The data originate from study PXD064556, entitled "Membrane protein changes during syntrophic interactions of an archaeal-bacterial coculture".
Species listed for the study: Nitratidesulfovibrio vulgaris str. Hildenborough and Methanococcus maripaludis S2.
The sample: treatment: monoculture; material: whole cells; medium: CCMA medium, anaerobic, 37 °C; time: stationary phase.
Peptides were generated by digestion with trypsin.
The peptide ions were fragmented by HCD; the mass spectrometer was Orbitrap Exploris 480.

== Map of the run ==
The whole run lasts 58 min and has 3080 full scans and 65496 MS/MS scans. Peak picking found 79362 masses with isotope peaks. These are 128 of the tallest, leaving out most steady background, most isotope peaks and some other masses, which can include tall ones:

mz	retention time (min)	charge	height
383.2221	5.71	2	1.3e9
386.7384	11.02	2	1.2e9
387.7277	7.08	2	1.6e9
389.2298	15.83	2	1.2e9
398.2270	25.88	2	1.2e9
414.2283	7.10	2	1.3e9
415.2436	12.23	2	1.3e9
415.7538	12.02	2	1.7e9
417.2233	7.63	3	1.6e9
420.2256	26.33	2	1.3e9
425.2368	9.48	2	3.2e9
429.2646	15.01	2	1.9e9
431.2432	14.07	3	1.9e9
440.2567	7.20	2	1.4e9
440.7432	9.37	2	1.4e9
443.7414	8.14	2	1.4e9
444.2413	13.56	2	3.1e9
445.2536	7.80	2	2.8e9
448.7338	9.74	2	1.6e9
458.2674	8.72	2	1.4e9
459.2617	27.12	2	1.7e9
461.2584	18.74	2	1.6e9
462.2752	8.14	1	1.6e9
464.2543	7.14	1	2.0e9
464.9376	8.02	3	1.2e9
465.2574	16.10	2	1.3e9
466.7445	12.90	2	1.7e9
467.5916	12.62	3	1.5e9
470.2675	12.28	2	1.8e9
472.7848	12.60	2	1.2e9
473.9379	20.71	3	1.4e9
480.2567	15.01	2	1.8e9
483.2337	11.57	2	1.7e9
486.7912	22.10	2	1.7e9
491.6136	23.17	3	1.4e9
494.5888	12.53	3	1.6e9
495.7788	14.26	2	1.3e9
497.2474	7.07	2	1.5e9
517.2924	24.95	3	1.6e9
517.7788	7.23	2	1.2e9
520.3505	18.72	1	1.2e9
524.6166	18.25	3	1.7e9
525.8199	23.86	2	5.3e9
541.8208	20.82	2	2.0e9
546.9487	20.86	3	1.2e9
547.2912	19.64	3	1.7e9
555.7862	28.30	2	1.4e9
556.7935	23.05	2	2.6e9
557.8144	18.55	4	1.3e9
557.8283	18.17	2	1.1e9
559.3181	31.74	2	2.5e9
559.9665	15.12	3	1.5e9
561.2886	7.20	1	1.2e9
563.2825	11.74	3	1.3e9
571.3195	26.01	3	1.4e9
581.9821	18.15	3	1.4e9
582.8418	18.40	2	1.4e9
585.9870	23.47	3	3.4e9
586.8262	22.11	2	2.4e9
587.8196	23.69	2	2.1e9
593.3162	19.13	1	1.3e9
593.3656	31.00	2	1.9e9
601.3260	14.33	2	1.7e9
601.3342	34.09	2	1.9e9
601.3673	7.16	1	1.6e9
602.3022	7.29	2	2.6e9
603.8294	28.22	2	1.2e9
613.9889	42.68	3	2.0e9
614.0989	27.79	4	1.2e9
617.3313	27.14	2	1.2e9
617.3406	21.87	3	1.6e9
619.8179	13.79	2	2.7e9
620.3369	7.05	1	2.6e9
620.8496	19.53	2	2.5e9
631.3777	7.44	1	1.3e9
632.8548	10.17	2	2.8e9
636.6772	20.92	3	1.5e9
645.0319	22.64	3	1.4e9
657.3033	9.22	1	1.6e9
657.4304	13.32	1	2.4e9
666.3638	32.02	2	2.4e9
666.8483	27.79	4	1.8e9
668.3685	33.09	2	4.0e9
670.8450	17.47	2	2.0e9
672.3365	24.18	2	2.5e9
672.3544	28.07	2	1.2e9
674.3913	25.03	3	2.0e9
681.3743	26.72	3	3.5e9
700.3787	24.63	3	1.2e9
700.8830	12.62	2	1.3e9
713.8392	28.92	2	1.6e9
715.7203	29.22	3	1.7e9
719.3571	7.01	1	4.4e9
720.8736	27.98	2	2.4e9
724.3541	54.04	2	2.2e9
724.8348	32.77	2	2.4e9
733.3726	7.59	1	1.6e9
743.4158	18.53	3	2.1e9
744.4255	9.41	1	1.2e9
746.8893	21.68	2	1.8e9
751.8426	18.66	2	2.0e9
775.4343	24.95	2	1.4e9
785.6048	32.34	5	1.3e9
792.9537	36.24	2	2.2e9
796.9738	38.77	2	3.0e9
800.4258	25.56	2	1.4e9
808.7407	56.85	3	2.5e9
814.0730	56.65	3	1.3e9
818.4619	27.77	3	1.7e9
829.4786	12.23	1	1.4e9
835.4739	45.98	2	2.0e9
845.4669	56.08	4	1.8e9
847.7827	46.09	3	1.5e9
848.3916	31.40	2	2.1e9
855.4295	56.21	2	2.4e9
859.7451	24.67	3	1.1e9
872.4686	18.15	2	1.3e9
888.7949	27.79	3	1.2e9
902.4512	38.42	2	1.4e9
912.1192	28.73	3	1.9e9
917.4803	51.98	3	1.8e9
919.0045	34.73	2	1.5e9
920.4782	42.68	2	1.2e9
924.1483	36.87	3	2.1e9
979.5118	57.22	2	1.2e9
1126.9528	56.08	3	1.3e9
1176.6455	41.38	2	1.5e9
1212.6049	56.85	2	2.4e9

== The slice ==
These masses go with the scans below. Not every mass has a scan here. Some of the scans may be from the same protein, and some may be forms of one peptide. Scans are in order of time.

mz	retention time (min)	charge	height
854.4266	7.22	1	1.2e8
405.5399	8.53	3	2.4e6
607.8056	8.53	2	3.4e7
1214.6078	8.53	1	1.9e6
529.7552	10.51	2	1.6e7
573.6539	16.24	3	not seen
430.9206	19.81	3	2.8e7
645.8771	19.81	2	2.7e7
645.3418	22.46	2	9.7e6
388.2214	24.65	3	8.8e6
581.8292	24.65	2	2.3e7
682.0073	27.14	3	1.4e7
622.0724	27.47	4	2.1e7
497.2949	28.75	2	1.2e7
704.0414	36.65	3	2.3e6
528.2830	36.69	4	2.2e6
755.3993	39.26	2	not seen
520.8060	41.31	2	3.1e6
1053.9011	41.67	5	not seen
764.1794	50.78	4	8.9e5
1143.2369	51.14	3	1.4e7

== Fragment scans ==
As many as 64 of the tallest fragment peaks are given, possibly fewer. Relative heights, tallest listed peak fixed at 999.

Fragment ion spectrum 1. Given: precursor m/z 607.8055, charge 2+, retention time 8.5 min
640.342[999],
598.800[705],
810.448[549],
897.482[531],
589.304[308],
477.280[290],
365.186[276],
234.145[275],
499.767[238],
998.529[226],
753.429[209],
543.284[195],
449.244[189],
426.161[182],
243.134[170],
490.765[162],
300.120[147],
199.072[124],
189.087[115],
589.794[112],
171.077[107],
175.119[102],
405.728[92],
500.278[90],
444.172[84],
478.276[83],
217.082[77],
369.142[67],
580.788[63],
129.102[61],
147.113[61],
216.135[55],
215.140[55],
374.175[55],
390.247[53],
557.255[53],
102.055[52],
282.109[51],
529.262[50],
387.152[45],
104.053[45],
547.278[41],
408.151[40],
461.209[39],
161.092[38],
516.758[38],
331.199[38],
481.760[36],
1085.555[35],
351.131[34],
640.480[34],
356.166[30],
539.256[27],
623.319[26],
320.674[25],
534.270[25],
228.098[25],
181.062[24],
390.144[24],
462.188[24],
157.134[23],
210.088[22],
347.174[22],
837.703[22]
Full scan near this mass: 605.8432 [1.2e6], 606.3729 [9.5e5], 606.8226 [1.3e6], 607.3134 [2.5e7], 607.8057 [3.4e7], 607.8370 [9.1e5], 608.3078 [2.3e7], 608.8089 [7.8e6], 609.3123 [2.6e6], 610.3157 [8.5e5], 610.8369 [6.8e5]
Proposed peptide: ESTSGIYSSKR, secure
Peak assignments:
640.34,y5
598.80,p-18^2
810.45,y7
897.48,y8
477.28,y4
499.77,y9^2
998.53,y9
753.43,y6
543.28,y10^2
449.24,y8^2
490.77,y9-18^2
300.12,b3-18
199.07,b2-18
189.09,a2
175.12,y1
405.73,y7^2
444.17,b5-18
217.08,b2
216.14,internal SK
390.25,y3
557.26,b6-18
102.06,a1
387.15,b4-18
1085.56,y10
623.32,y5-17
320.67,y5^2
462.19,b5

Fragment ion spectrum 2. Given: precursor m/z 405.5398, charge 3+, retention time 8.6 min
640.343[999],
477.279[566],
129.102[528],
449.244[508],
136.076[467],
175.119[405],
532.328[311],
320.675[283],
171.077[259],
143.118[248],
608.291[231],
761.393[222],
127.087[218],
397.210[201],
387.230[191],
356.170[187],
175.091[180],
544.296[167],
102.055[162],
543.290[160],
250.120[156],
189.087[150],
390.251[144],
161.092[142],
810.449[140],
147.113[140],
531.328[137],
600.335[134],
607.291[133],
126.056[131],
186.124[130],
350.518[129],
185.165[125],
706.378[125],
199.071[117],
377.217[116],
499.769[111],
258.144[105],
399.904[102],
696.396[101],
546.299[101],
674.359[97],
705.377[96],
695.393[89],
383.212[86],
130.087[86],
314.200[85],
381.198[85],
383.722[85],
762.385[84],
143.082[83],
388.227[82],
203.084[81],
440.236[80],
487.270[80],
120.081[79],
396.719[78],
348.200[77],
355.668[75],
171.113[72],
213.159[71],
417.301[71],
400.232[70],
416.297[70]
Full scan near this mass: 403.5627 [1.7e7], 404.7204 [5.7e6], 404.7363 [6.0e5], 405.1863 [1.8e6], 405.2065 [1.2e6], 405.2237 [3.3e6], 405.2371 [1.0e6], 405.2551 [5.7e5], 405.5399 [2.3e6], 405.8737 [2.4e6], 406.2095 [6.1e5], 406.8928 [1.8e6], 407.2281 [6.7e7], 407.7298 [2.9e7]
The same neutral mass as scan 1, in a different charge state and at about the same time. Recurring here: scan 1's y1, y3, y4, y5, y5^2, y7, y8^2 and y9^2.
Proposed peptide: ESTSGIYSSKR, secure
Peak assignments:
640.34,y5
477.28,y4
449.24,y8^2
136.08,imm(Y)
175.12,y1
320.68,y5^2
143.12,internal GI-28
397.21,y7-17^2
102.06,a1
189.09,a2
390.25,y3
810.45,y7
199.07,b2-18
377.22,y6^2
499.77,y9^2
258.14,internal SGI
440.24,y8-18^2
396.72,y7-18^2
171.11,internal GI

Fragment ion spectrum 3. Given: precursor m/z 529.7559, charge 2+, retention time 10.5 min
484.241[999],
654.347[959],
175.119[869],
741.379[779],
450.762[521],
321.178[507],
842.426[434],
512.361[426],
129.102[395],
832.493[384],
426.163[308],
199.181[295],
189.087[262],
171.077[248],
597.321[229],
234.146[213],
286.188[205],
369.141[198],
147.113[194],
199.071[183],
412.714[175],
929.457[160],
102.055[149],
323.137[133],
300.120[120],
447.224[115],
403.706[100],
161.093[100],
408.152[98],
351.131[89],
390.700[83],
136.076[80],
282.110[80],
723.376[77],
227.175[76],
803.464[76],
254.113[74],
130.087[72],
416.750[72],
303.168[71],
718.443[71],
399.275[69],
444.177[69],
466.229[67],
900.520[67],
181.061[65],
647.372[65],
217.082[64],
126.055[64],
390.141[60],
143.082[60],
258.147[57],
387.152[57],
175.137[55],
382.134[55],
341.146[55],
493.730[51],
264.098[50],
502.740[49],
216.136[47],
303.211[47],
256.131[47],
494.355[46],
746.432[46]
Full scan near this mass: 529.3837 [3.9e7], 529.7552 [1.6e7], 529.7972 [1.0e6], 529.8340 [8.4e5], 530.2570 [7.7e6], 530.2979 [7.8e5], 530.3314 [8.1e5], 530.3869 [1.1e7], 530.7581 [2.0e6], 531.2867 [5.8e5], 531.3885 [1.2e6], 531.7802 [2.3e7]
Against scan 1, the neutral mass is about 156.10 Da lighter. Shared peaks include scan 1's b2. Moved by the same mass: scan 1's y3 to 234.15 (y2 here), y4 to 321.18 (y3 here), y5 to 484.24 (y4 here), y6 to 597.32 (y5 here), y7 to 654.35 (y6 here).
Proposed peptide: ESTSGIYSSK, secure
Peak assignments:
484.24,y4
654.35,y6
741.38,y7
321.18,y3
842.43,y8
129.10,y1-18
189.09,a2
597.32,y5
234.15,y2
147.11,y1
199.07,b2-18
412.71,y8-18^2
929.46,y9
102.06,a1
300.12,b3-18
136.08,imm(Y)
723.38,y7-18
130.09,y1-17
303.17,y3-18
444.18,b5-18
466.23,y4-18
217.08,b2
258.15,internal SGI
387.15,b4-18
216.14,y2-18

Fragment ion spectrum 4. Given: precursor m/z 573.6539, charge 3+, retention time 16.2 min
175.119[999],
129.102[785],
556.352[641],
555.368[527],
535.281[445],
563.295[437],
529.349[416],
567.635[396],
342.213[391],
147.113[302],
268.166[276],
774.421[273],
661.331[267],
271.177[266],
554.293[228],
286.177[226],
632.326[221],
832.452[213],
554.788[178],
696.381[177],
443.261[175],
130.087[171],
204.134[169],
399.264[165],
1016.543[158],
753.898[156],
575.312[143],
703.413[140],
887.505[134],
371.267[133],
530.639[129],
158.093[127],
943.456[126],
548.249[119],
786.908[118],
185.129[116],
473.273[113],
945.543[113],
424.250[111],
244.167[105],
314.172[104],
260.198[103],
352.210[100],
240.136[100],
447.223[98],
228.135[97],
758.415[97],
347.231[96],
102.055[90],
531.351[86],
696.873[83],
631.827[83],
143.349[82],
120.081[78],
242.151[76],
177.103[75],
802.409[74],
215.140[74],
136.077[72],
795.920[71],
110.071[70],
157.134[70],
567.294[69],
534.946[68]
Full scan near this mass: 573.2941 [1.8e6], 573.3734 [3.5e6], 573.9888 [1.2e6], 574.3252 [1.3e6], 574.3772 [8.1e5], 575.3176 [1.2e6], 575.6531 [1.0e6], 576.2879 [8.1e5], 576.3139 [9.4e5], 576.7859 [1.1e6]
Proposed peptide: EFRDIILEKKNEGK, secure
Peak assignments:
129.10,y1-18
147.11,y1
774.42,b6
661.33,b5
832.45,y7
130.09,y1-17
204.13,y2
1016.54,b8
575.31,y5
703.41,y6
887.51,b7
530.64,y13^3
548.25,b4
473.27,y8^2
945.54,y8
352.21,y6^2
447.22,y4
758.42,b12^2
102.06,a1
120.08,imm(F)

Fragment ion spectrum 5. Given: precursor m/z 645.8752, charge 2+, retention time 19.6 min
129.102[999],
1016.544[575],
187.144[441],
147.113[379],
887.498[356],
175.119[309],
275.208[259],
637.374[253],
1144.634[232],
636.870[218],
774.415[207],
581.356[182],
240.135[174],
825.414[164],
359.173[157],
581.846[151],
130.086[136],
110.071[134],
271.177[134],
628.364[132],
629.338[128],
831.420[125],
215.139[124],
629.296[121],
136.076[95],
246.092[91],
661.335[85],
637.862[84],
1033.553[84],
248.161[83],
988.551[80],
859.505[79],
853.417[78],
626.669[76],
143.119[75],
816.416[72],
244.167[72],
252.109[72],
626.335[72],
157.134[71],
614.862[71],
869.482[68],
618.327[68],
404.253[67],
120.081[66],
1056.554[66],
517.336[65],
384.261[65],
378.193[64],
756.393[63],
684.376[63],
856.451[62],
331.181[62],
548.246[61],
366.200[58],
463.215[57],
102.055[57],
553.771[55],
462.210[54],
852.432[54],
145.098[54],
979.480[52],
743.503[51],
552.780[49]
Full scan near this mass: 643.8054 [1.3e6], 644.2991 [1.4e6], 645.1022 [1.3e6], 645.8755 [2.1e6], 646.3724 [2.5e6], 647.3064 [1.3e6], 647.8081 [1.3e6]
Compared with scan 4, this peptide measures about 428.20 Da lighter. Shared peaks include that scan's b4, b5, b6, b7, b8 and y1. Shifted by that mass: that scan's y6 to 275.21 (y2 here), y7 to 404.25 (y3 here), y8 to 517.34 (y4 here).
Proposed peptide: EFRDIILEKK, secure
Peak assignments:
129.10,y1-18
1016.54,b8
147.11,y1
887.50,b7
275.21,y2
637.37,p-18^2+i
1144.63,b9
636.87,p-18^2
774.42,b6
581.36,y9^2
130.09,y1-17
661.34,b5
988.55,a8
859.51,a7
869.48,b7-18
404.25,y3
120.08,imm(F)
517.34,y4
548.25,b4
102.06,a1
743.50,y6

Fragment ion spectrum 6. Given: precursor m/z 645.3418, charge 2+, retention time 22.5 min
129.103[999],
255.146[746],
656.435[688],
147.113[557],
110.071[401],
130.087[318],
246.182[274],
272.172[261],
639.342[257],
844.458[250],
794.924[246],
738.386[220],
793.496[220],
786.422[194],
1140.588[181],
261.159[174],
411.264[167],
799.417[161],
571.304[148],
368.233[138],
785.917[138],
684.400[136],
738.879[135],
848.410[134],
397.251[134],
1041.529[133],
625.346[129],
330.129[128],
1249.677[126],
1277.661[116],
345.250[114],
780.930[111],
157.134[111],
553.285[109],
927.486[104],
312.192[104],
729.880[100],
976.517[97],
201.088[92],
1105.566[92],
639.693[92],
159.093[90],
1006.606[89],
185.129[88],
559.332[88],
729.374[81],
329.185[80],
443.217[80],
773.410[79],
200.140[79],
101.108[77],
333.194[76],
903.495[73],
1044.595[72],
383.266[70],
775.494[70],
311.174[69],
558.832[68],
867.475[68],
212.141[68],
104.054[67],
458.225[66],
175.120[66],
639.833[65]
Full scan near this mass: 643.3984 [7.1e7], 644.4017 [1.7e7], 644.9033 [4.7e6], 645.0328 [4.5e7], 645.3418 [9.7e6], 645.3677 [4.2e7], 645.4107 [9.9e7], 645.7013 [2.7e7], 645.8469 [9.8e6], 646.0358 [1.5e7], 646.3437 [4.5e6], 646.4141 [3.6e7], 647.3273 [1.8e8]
Proposed peptide: ALEKDASELWK, secure
Peak assignments:
129.10,y1-18
147.11,y1
130.09,y1-17
848.41,y7
157.13,a2
553.29,y9^2
976.52,y8
1105.57,y9
159.09,imm(W)
185.13,b2
101.11,imm(K)
333.19,y2
Another precursor seems to contribute: KAEELLDQNVHPTIVVK [z=3] - b2 200.14, y2 246.18, b3 329.19, y3 345.25, b4 458.23, y6 656.44, b6 684.40, y7 793.50, b8 927.49, y9 1006.61, b9 1041.53, b10 1140.59, b11 1277.66

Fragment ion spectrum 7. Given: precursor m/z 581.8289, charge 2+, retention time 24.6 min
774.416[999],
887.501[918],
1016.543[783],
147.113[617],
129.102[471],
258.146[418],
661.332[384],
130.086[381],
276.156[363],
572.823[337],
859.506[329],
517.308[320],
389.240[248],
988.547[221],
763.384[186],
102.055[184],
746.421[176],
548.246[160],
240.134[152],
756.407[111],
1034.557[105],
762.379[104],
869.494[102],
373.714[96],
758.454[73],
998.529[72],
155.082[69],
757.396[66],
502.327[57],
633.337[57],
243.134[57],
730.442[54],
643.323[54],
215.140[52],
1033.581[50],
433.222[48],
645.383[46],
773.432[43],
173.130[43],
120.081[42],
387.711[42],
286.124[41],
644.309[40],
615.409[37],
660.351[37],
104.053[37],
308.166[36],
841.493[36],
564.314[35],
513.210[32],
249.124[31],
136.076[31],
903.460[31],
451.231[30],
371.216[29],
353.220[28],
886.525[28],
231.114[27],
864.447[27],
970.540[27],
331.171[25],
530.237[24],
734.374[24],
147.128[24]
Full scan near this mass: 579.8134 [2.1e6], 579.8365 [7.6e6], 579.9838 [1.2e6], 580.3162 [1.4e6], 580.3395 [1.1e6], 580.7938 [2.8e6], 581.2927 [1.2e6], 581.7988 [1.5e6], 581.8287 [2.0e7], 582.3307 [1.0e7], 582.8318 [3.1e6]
Relative to scan 5, the neutral mass is about 128.09 Da lighter. The peaks in common include that scan's b4, b5, b6, b7, b8 and y1. Moved by the same mass, divided by the ion's charge: scan 5's y3 to 276.16 (y2 here), y4 to 389.24 (y3 here), y6 to 615.41 (y5 here), y9^2 to 517.31 (y8^2 here).
Proposed peptide: EFRDIILEK, secure
Peak assignments:
774.42,b6
887.50,b7
1016.54,b8
147.11,y1
129.10,y1-18
258.15,y2-18
661.33,b5
130.09,y1-17
276.16,y2
572.82,p-18^2
859.51,a7
517.31,y8^2
389.24,y3
988.55,a8
102.06,a1
746.42,a6
548.25,b4
756.41,b6-18
869.49,b7-18
998.53,b8-18
757.40,b6-17
502.33,y4
633.34,a5
243.13,internal LE
730.44,y6
643.32,b5-18
215.14,internal LE-28
433.22,b3
120.08,imm(F)
387.71,b6^2
644.31,b5-17
615.41,y5
249.12,a2
331.17,b5^2
530.24,b4-18

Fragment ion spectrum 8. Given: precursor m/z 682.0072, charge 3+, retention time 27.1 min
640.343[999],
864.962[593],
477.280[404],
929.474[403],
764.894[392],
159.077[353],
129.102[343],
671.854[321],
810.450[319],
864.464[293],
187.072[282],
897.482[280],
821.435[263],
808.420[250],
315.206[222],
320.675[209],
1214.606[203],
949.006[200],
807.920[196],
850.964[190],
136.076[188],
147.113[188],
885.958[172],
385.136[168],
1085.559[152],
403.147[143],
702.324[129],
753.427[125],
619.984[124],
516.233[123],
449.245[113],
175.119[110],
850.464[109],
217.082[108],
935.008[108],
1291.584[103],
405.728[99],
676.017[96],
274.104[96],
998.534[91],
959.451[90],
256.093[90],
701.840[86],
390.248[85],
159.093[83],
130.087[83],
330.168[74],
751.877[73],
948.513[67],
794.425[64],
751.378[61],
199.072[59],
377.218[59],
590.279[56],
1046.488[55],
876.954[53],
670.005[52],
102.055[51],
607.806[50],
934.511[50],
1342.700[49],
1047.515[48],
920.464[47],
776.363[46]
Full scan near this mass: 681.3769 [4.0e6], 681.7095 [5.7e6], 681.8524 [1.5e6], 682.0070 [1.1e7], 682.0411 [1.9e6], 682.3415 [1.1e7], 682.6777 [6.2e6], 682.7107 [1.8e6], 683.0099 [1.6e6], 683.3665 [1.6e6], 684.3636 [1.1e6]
Compared with scan 2, the neutral mass is about 829.40 Da heavier. Recurring here: scan 2's y1, y3, y4, y5, y5^2, y6^2, y7 and y8^2.
Proposed peptide: DASELWKESTSGIYSSKR, secure
Peak assignments:
640.34,y5
477.28,y4
929.47,y16^2
764.89,y13^2
159.08,a2
671.85,y12^2
810.45,y7
187.07,b2
897.48,y8
821.44,y14^2
320.68,y5^2
1214.61,y11
136.08,imm(Y)
885.96,y15^2
385.14,b4-18
1085.56,y10
403.15,b4
753.43,y6
619.98,y16^3
516.23,b5
449.25,y8^2
175.12,y1
217.08,internal SE
1291.58,b12
405.73,y7^2
274.10,b3
998.53,y9
959.45,b8
256.09,b3-18
390.25,y3
159.09,imm(W)
330.17,internal SEL
199.07,internal SE-18
377.22,y6^2
1046.49,b9
876.95,y15-18^2
102.06,imm(E)
607.81,y11^2
1342.70,y12
920.46,y16-18^2

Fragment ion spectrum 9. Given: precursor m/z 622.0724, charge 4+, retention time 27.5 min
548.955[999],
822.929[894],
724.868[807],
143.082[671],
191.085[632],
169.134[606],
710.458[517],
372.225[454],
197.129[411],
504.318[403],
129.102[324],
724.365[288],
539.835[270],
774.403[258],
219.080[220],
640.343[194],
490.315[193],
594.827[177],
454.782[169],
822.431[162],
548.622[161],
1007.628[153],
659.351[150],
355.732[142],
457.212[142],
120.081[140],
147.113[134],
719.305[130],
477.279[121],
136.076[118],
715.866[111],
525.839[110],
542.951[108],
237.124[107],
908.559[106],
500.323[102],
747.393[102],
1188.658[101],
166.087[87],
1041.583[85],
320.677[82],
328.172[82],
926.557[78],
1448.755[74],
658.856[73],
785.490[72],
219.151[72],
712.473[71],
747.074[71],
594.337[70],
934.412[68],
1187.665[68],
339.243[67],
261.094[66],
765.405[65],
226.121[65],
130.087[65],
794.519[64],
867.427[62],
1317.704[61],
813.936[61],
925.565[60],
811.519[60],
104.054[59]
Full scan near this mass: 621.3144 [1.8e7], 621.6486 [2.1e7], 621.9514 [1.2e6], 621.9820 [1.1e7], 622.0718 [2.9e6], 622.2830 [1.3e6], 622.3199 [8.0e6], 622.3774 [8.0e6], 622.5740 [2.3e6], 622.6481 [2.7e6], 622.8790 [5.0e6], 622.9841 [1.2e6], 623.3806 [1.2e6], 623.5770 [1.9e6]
Relative to scan 8, this peptide measures about 441.26 Da heavier. The peaks in common include that scan's y4, y5 and y5^2.
Proposed peptide: ALEKDASELWKESTSGIYSSKR, uncertain
Peak assignments:
640.34,y5
477.28,y4
136.08,imm(Y)
320.68,y5^2

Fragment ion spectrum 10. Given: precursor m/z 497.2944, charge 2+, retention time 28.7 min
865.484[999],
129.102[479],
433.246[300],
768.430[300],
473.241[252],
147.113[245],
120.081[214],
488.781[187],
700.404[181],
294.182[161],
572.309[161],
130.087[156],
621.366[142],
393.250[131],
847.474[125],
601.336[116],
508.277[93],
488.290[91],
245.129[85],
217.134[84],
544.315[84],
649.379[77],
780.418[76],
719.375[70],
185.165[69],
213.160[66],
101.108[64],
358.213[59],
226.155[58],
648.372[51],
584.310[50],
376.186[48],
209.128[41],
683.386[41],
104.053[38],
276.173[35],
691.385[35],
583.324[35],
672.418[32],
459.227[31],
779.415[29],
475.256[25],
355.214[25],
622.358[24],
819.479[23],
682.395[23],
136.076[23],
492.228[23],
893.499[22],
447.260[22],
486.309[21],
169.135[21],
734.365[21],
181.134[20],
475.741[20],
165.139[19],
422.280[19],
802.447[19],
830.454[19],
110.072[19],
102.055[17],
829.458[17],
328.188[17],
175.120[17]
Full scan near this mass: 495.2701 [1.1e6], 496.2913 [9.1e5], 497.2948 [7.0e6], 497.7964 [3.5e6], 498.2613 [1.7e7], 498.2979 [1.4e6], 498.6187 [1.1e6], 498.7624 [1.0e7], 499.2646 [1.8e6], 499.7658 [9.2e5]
Proposed peptide: MIKVEVFK, favoured
Peak assignments:
129.10,y1-18
147.11,y1
120.08,imm(F)
488.78,p-17^2
700.40,b6
294.18,y2
130.09,y1-17
621.37,y5
393.25,y3
847.47,b7
601.34,b5
488.29,p-18^2
245.13,b2
217.13,a2
101.11,imm(K)
584.31,b5-17
376.19,internal EVF
683.39,b6-17
104.05,imm(M)
276.17,y2-18
583.32,b5-18
475.26,internal VEVF
355.21,b3-18
819.48,a7
682.40,b6-18
830.45,b7-17
102.06,imm(E)
829.46,b7-18
328.19,internal VEV

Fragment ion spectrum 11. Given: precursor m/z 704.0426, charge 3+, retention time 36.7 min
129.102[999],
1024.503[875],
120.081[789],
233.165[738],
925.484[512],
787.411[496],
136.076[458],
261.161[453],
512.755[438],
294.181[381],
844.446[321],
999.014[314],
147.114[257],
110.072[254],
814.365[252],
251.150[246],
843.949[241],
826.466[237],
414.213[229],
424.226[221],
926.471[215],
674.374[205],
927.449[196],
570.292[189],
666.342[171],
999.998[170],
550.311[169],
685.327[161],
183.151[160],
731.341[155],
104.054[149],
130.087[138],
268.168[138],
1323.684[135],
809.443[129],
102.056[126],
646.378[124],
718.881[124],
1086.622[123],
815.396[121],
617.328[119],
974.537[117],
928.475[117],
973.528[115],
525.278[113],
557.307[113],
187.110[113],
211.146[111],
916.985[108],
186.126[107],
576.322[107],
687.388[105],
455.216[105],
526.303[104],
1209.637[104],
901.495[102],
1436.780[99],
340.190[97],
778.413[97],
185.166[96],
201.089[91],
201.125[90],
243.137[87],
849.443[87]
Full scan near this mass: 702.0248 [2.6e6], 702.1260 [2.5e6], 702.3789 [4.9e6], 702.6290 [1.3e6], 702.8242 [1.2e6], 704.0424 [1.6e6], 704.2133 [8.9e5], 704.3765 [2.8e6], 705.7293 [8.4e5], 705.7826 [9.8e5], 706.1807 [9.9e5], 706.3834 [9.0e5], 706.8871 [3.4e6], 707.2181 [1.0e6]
Proposed peptide: IFYLHLNGKPLEDFEFK, secure
Peak assignments:
129.10,y1-18
1024.50,y8
120.08,imm(F)
233.17,a2
925.48,y15^2
787.41,y13^2
136.08,imm(Y)
261.16,b2
512.76,y8^2
294.18,y2
844.45,b14^2
999.01,y16^2
147.11,y1
110.07,imm(H)
814.37,y6
251.15,internal LH
843.95,y14^2
414.21,internal YLH
424.23,b3
674.37,b5
927.45,y7
570.29,y4
666.34,y16^3
685.33,y5
183.15,internal PL-28
130.09,y1-17
1323.68,y11
102.06,imm(E)
646.38,a5
718.88,y12^2
1086.62,b9
617.33,y15^3
211.15,internal PL
186.13,internal GK
455.22,y7-18^2
1209.64,y10
901.50,b7
340.19,internal PLE
778.41,y13-18^2
243.14,internal LE

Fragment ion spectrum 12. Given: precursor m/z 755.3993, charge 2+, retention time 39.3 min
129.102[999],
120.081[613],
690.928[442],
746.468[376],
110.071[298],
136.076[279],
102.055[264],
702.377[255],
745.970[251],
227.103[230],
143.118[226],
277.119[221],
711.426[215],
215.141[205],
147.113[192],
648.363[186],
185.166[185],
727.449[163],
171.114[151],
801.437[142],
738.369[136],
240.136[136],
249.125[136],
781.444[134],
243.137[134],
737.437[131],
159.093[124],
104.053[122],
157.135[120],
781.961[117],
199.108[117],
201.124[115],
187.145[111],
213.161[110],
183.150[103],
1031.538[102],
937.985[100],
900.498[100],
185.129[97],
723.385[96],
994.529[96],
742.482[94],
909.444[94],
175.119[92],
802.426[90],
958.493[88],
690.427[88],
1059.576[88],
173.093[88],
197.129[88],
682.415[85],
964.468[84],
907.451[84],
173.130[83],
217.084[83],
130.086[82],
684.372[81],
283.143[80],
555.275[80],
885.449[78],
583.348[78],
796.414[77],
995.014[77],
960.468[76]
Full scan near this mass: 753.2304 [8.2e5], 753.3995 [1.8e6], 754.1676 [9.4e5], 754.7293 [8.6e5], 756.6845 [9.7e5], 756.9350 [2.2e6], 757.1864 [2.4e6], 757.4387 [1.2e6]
Proposed peptide: no peptide assigned

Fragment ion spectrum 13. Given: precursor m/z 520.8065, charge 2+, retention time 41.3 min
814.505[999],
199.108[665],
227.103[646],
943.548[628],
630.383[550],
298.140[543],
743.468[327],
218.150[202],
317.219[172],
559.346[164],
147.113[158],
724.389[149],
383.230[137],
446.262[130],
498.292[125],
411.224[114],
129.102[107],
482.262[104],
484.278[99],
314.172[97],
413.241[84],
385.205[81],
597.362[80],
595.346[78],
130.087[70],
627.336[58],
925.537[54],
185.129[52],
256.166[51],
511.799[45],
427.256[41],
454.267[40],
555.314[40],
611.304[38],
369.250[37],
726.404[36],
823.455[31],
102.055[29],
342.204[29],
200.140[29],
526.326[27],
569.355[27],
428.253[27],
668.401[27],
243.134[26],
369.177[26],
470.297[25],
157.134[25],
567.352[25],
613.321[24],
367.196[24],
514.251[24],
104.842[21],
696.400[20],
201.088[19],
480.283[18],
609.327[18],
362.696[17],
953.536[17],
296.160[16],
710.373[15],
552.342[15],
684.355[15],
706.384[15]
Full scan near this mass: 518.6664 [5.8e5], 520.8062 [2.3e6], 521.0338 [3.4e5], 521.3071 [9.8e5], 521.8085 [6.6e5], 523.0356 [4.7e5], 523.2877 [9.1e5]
Proposed peptide: unassigned

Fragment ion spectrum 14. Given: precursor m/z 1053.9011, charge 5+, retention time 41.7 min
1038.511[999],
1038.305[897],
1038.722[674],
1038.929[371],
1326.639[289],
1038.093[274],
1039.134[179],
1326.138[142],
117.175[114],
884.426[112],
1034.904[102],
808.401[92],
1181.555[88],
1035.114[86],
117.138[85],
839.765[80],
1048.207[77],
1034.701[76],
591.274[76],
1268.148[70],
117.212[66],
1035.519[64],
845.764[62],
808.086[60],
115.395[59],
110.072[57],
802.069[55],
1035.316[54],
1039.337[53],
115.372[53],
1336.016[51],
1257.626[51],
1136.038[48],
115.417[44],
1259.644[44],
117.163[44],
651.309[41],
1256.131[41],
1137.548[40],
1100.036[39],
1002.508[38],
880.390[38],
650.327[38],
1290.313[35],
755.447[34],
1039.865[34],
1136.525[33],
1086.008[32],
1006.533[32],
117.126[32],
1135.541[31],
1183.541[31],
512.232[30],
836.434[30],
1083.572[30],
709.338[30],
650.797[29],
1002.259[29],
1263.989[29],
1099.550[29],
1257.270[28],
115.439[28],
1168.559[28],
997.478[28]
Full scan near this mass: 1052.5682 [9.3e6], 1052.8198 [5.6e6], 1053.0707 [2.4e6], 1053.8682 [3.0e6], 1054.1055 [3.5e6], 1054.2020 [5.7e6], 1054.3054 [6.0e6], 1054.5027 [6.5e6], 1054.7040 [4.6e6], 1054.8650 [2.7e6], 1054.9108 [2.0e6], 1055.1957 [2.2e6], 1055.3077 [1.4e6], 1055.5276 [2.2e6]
Proposed peptide: none found

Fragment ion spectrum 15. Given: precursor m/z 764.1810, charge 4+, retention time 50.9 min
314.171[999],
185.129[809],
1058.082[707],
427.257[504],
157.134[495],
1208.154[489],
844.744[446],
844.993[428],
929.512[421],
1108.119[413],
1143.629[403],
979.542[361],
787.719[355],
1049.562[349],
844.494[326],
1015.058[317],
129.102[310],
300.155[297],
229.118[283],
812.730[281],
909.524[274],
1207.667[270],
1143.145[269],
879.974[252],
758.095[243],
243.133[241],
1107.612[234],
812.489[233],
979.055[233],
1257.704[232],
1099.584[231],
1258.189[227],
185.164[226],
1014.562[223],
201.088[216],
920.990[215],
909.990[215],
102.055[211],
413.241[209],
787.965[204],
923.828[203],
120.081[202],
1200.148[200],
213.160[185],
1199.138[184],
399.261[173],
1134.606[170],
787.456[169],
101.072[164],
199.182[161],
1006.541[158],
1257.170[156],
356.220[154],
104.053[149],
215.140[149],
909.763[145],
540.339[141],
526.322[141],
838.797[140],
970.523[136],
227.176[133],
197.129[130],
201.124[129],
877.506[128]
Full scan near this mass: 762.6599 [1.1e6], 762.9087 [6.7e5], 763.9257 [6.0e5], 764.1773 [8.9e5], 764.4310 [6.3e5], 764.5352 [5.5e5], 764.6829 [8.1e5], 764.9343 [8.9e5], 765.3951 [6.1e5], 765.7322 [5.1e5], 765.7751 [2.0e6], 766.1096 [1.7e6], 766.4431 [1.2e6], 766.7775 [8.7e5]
Proposed peptide: no reliable match

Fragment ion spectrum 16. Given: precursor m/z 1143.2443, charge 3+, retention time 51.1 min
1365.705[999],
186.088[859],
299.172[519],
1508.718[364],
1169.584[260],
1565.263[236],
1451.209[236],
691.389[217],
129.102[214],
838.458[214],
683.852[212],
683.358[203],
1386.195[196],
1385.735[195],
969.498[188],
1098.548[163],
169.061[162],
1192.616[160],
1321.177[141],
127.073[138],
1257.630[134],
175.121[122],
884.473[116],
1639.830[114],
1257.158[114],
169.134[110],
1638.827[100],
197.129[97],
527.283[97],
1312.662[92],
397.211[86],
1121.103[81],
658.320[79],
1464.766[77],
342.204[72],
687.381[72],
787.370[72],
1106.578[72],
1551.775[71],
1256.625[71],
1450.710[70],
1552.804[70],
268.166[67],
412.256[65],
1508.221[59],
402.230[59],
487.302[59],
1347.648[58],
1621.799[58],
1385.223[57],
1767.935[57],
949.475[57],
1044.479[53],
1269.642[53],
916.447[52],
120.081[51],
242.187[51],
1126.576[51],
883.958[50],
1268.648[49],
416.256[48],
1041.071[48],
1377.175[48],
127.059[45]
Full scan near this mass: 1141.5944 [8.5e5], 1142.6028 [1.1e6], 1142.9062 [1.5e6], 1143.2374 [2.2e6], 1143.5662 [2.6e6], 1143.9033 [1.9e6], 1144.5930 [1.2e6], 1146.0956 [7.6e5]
Proposed peptide: no confident match
Some peaks fit a peptide that may have been co-isolated: GQILDMEQEGDMSIIKSSVPVAEMFGFAGAIR [z=3] - y1 175.12, b2 186.09, b3 299.17, b4 412.26, y5 487.30, b5 527.28, b6 658.32, y7 691.39, b7 787.37, y8 838.46, y9 969.50, y11 1169.58, y12 1268.65, y13 1365.71, y14 1464.77, y16 1638.83

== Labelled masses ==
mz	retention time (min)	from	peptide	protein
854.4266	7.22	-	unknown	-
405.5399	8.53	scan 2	ESTSGIYSSKR	trmY
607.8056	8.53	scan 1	ESTSGIYSSKR	trmY
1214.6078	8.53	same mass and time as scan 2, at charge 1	ESTSGIYSSKR	trmY
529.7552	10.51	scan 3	ESTSGIYSSK	trmY
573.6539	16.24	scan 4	EFRDIILEKKNEGK	trmY
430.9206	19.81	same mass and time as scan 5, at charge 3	EFRDIILEKK	trmY
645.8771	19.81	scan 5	EFRDIILEKK	trmY
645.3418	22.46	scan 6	ALEKDASELWK	trmY
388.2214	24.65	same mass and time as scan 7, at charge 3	EFRDIILEK	trmY
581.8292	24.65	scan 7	EFRDIILEK	trmY
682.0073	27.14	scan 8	DASELWKESTSGIYSSKR	trmY
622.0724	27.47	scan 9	ALEKDASELWKESTSGIYSSKR (uncertain)	trmY, if the peptide is right
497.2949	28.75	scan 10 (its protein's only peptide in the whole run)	MIKVEVFK (uncertain)	fwdB1, if the peptide is right (rests on one peptide)
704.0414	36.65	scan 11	IFYLHLNGKPLEDFEFK	trmY
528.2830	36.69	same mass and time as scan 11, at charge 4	IFYLHLNGKPLEDFEFK	trmY
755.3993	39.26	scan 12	unknown	-
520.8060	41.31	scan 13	unknown	-
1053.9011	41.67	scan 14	unknown	-
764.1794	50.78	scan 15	unknown	-
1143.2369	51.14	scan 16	unknown	-

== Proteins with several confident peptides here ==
- Scans 1, 2, 3, 4, 5, 6, 7, 8 and 11: 8 peptides of tRNA (pseudouridine(54)-N(1))-methyltransferase (trmY, Q6LYR4). These scans cover residues 90-125 and 127-143 of its 200 residues. Scan 9 may belong here too.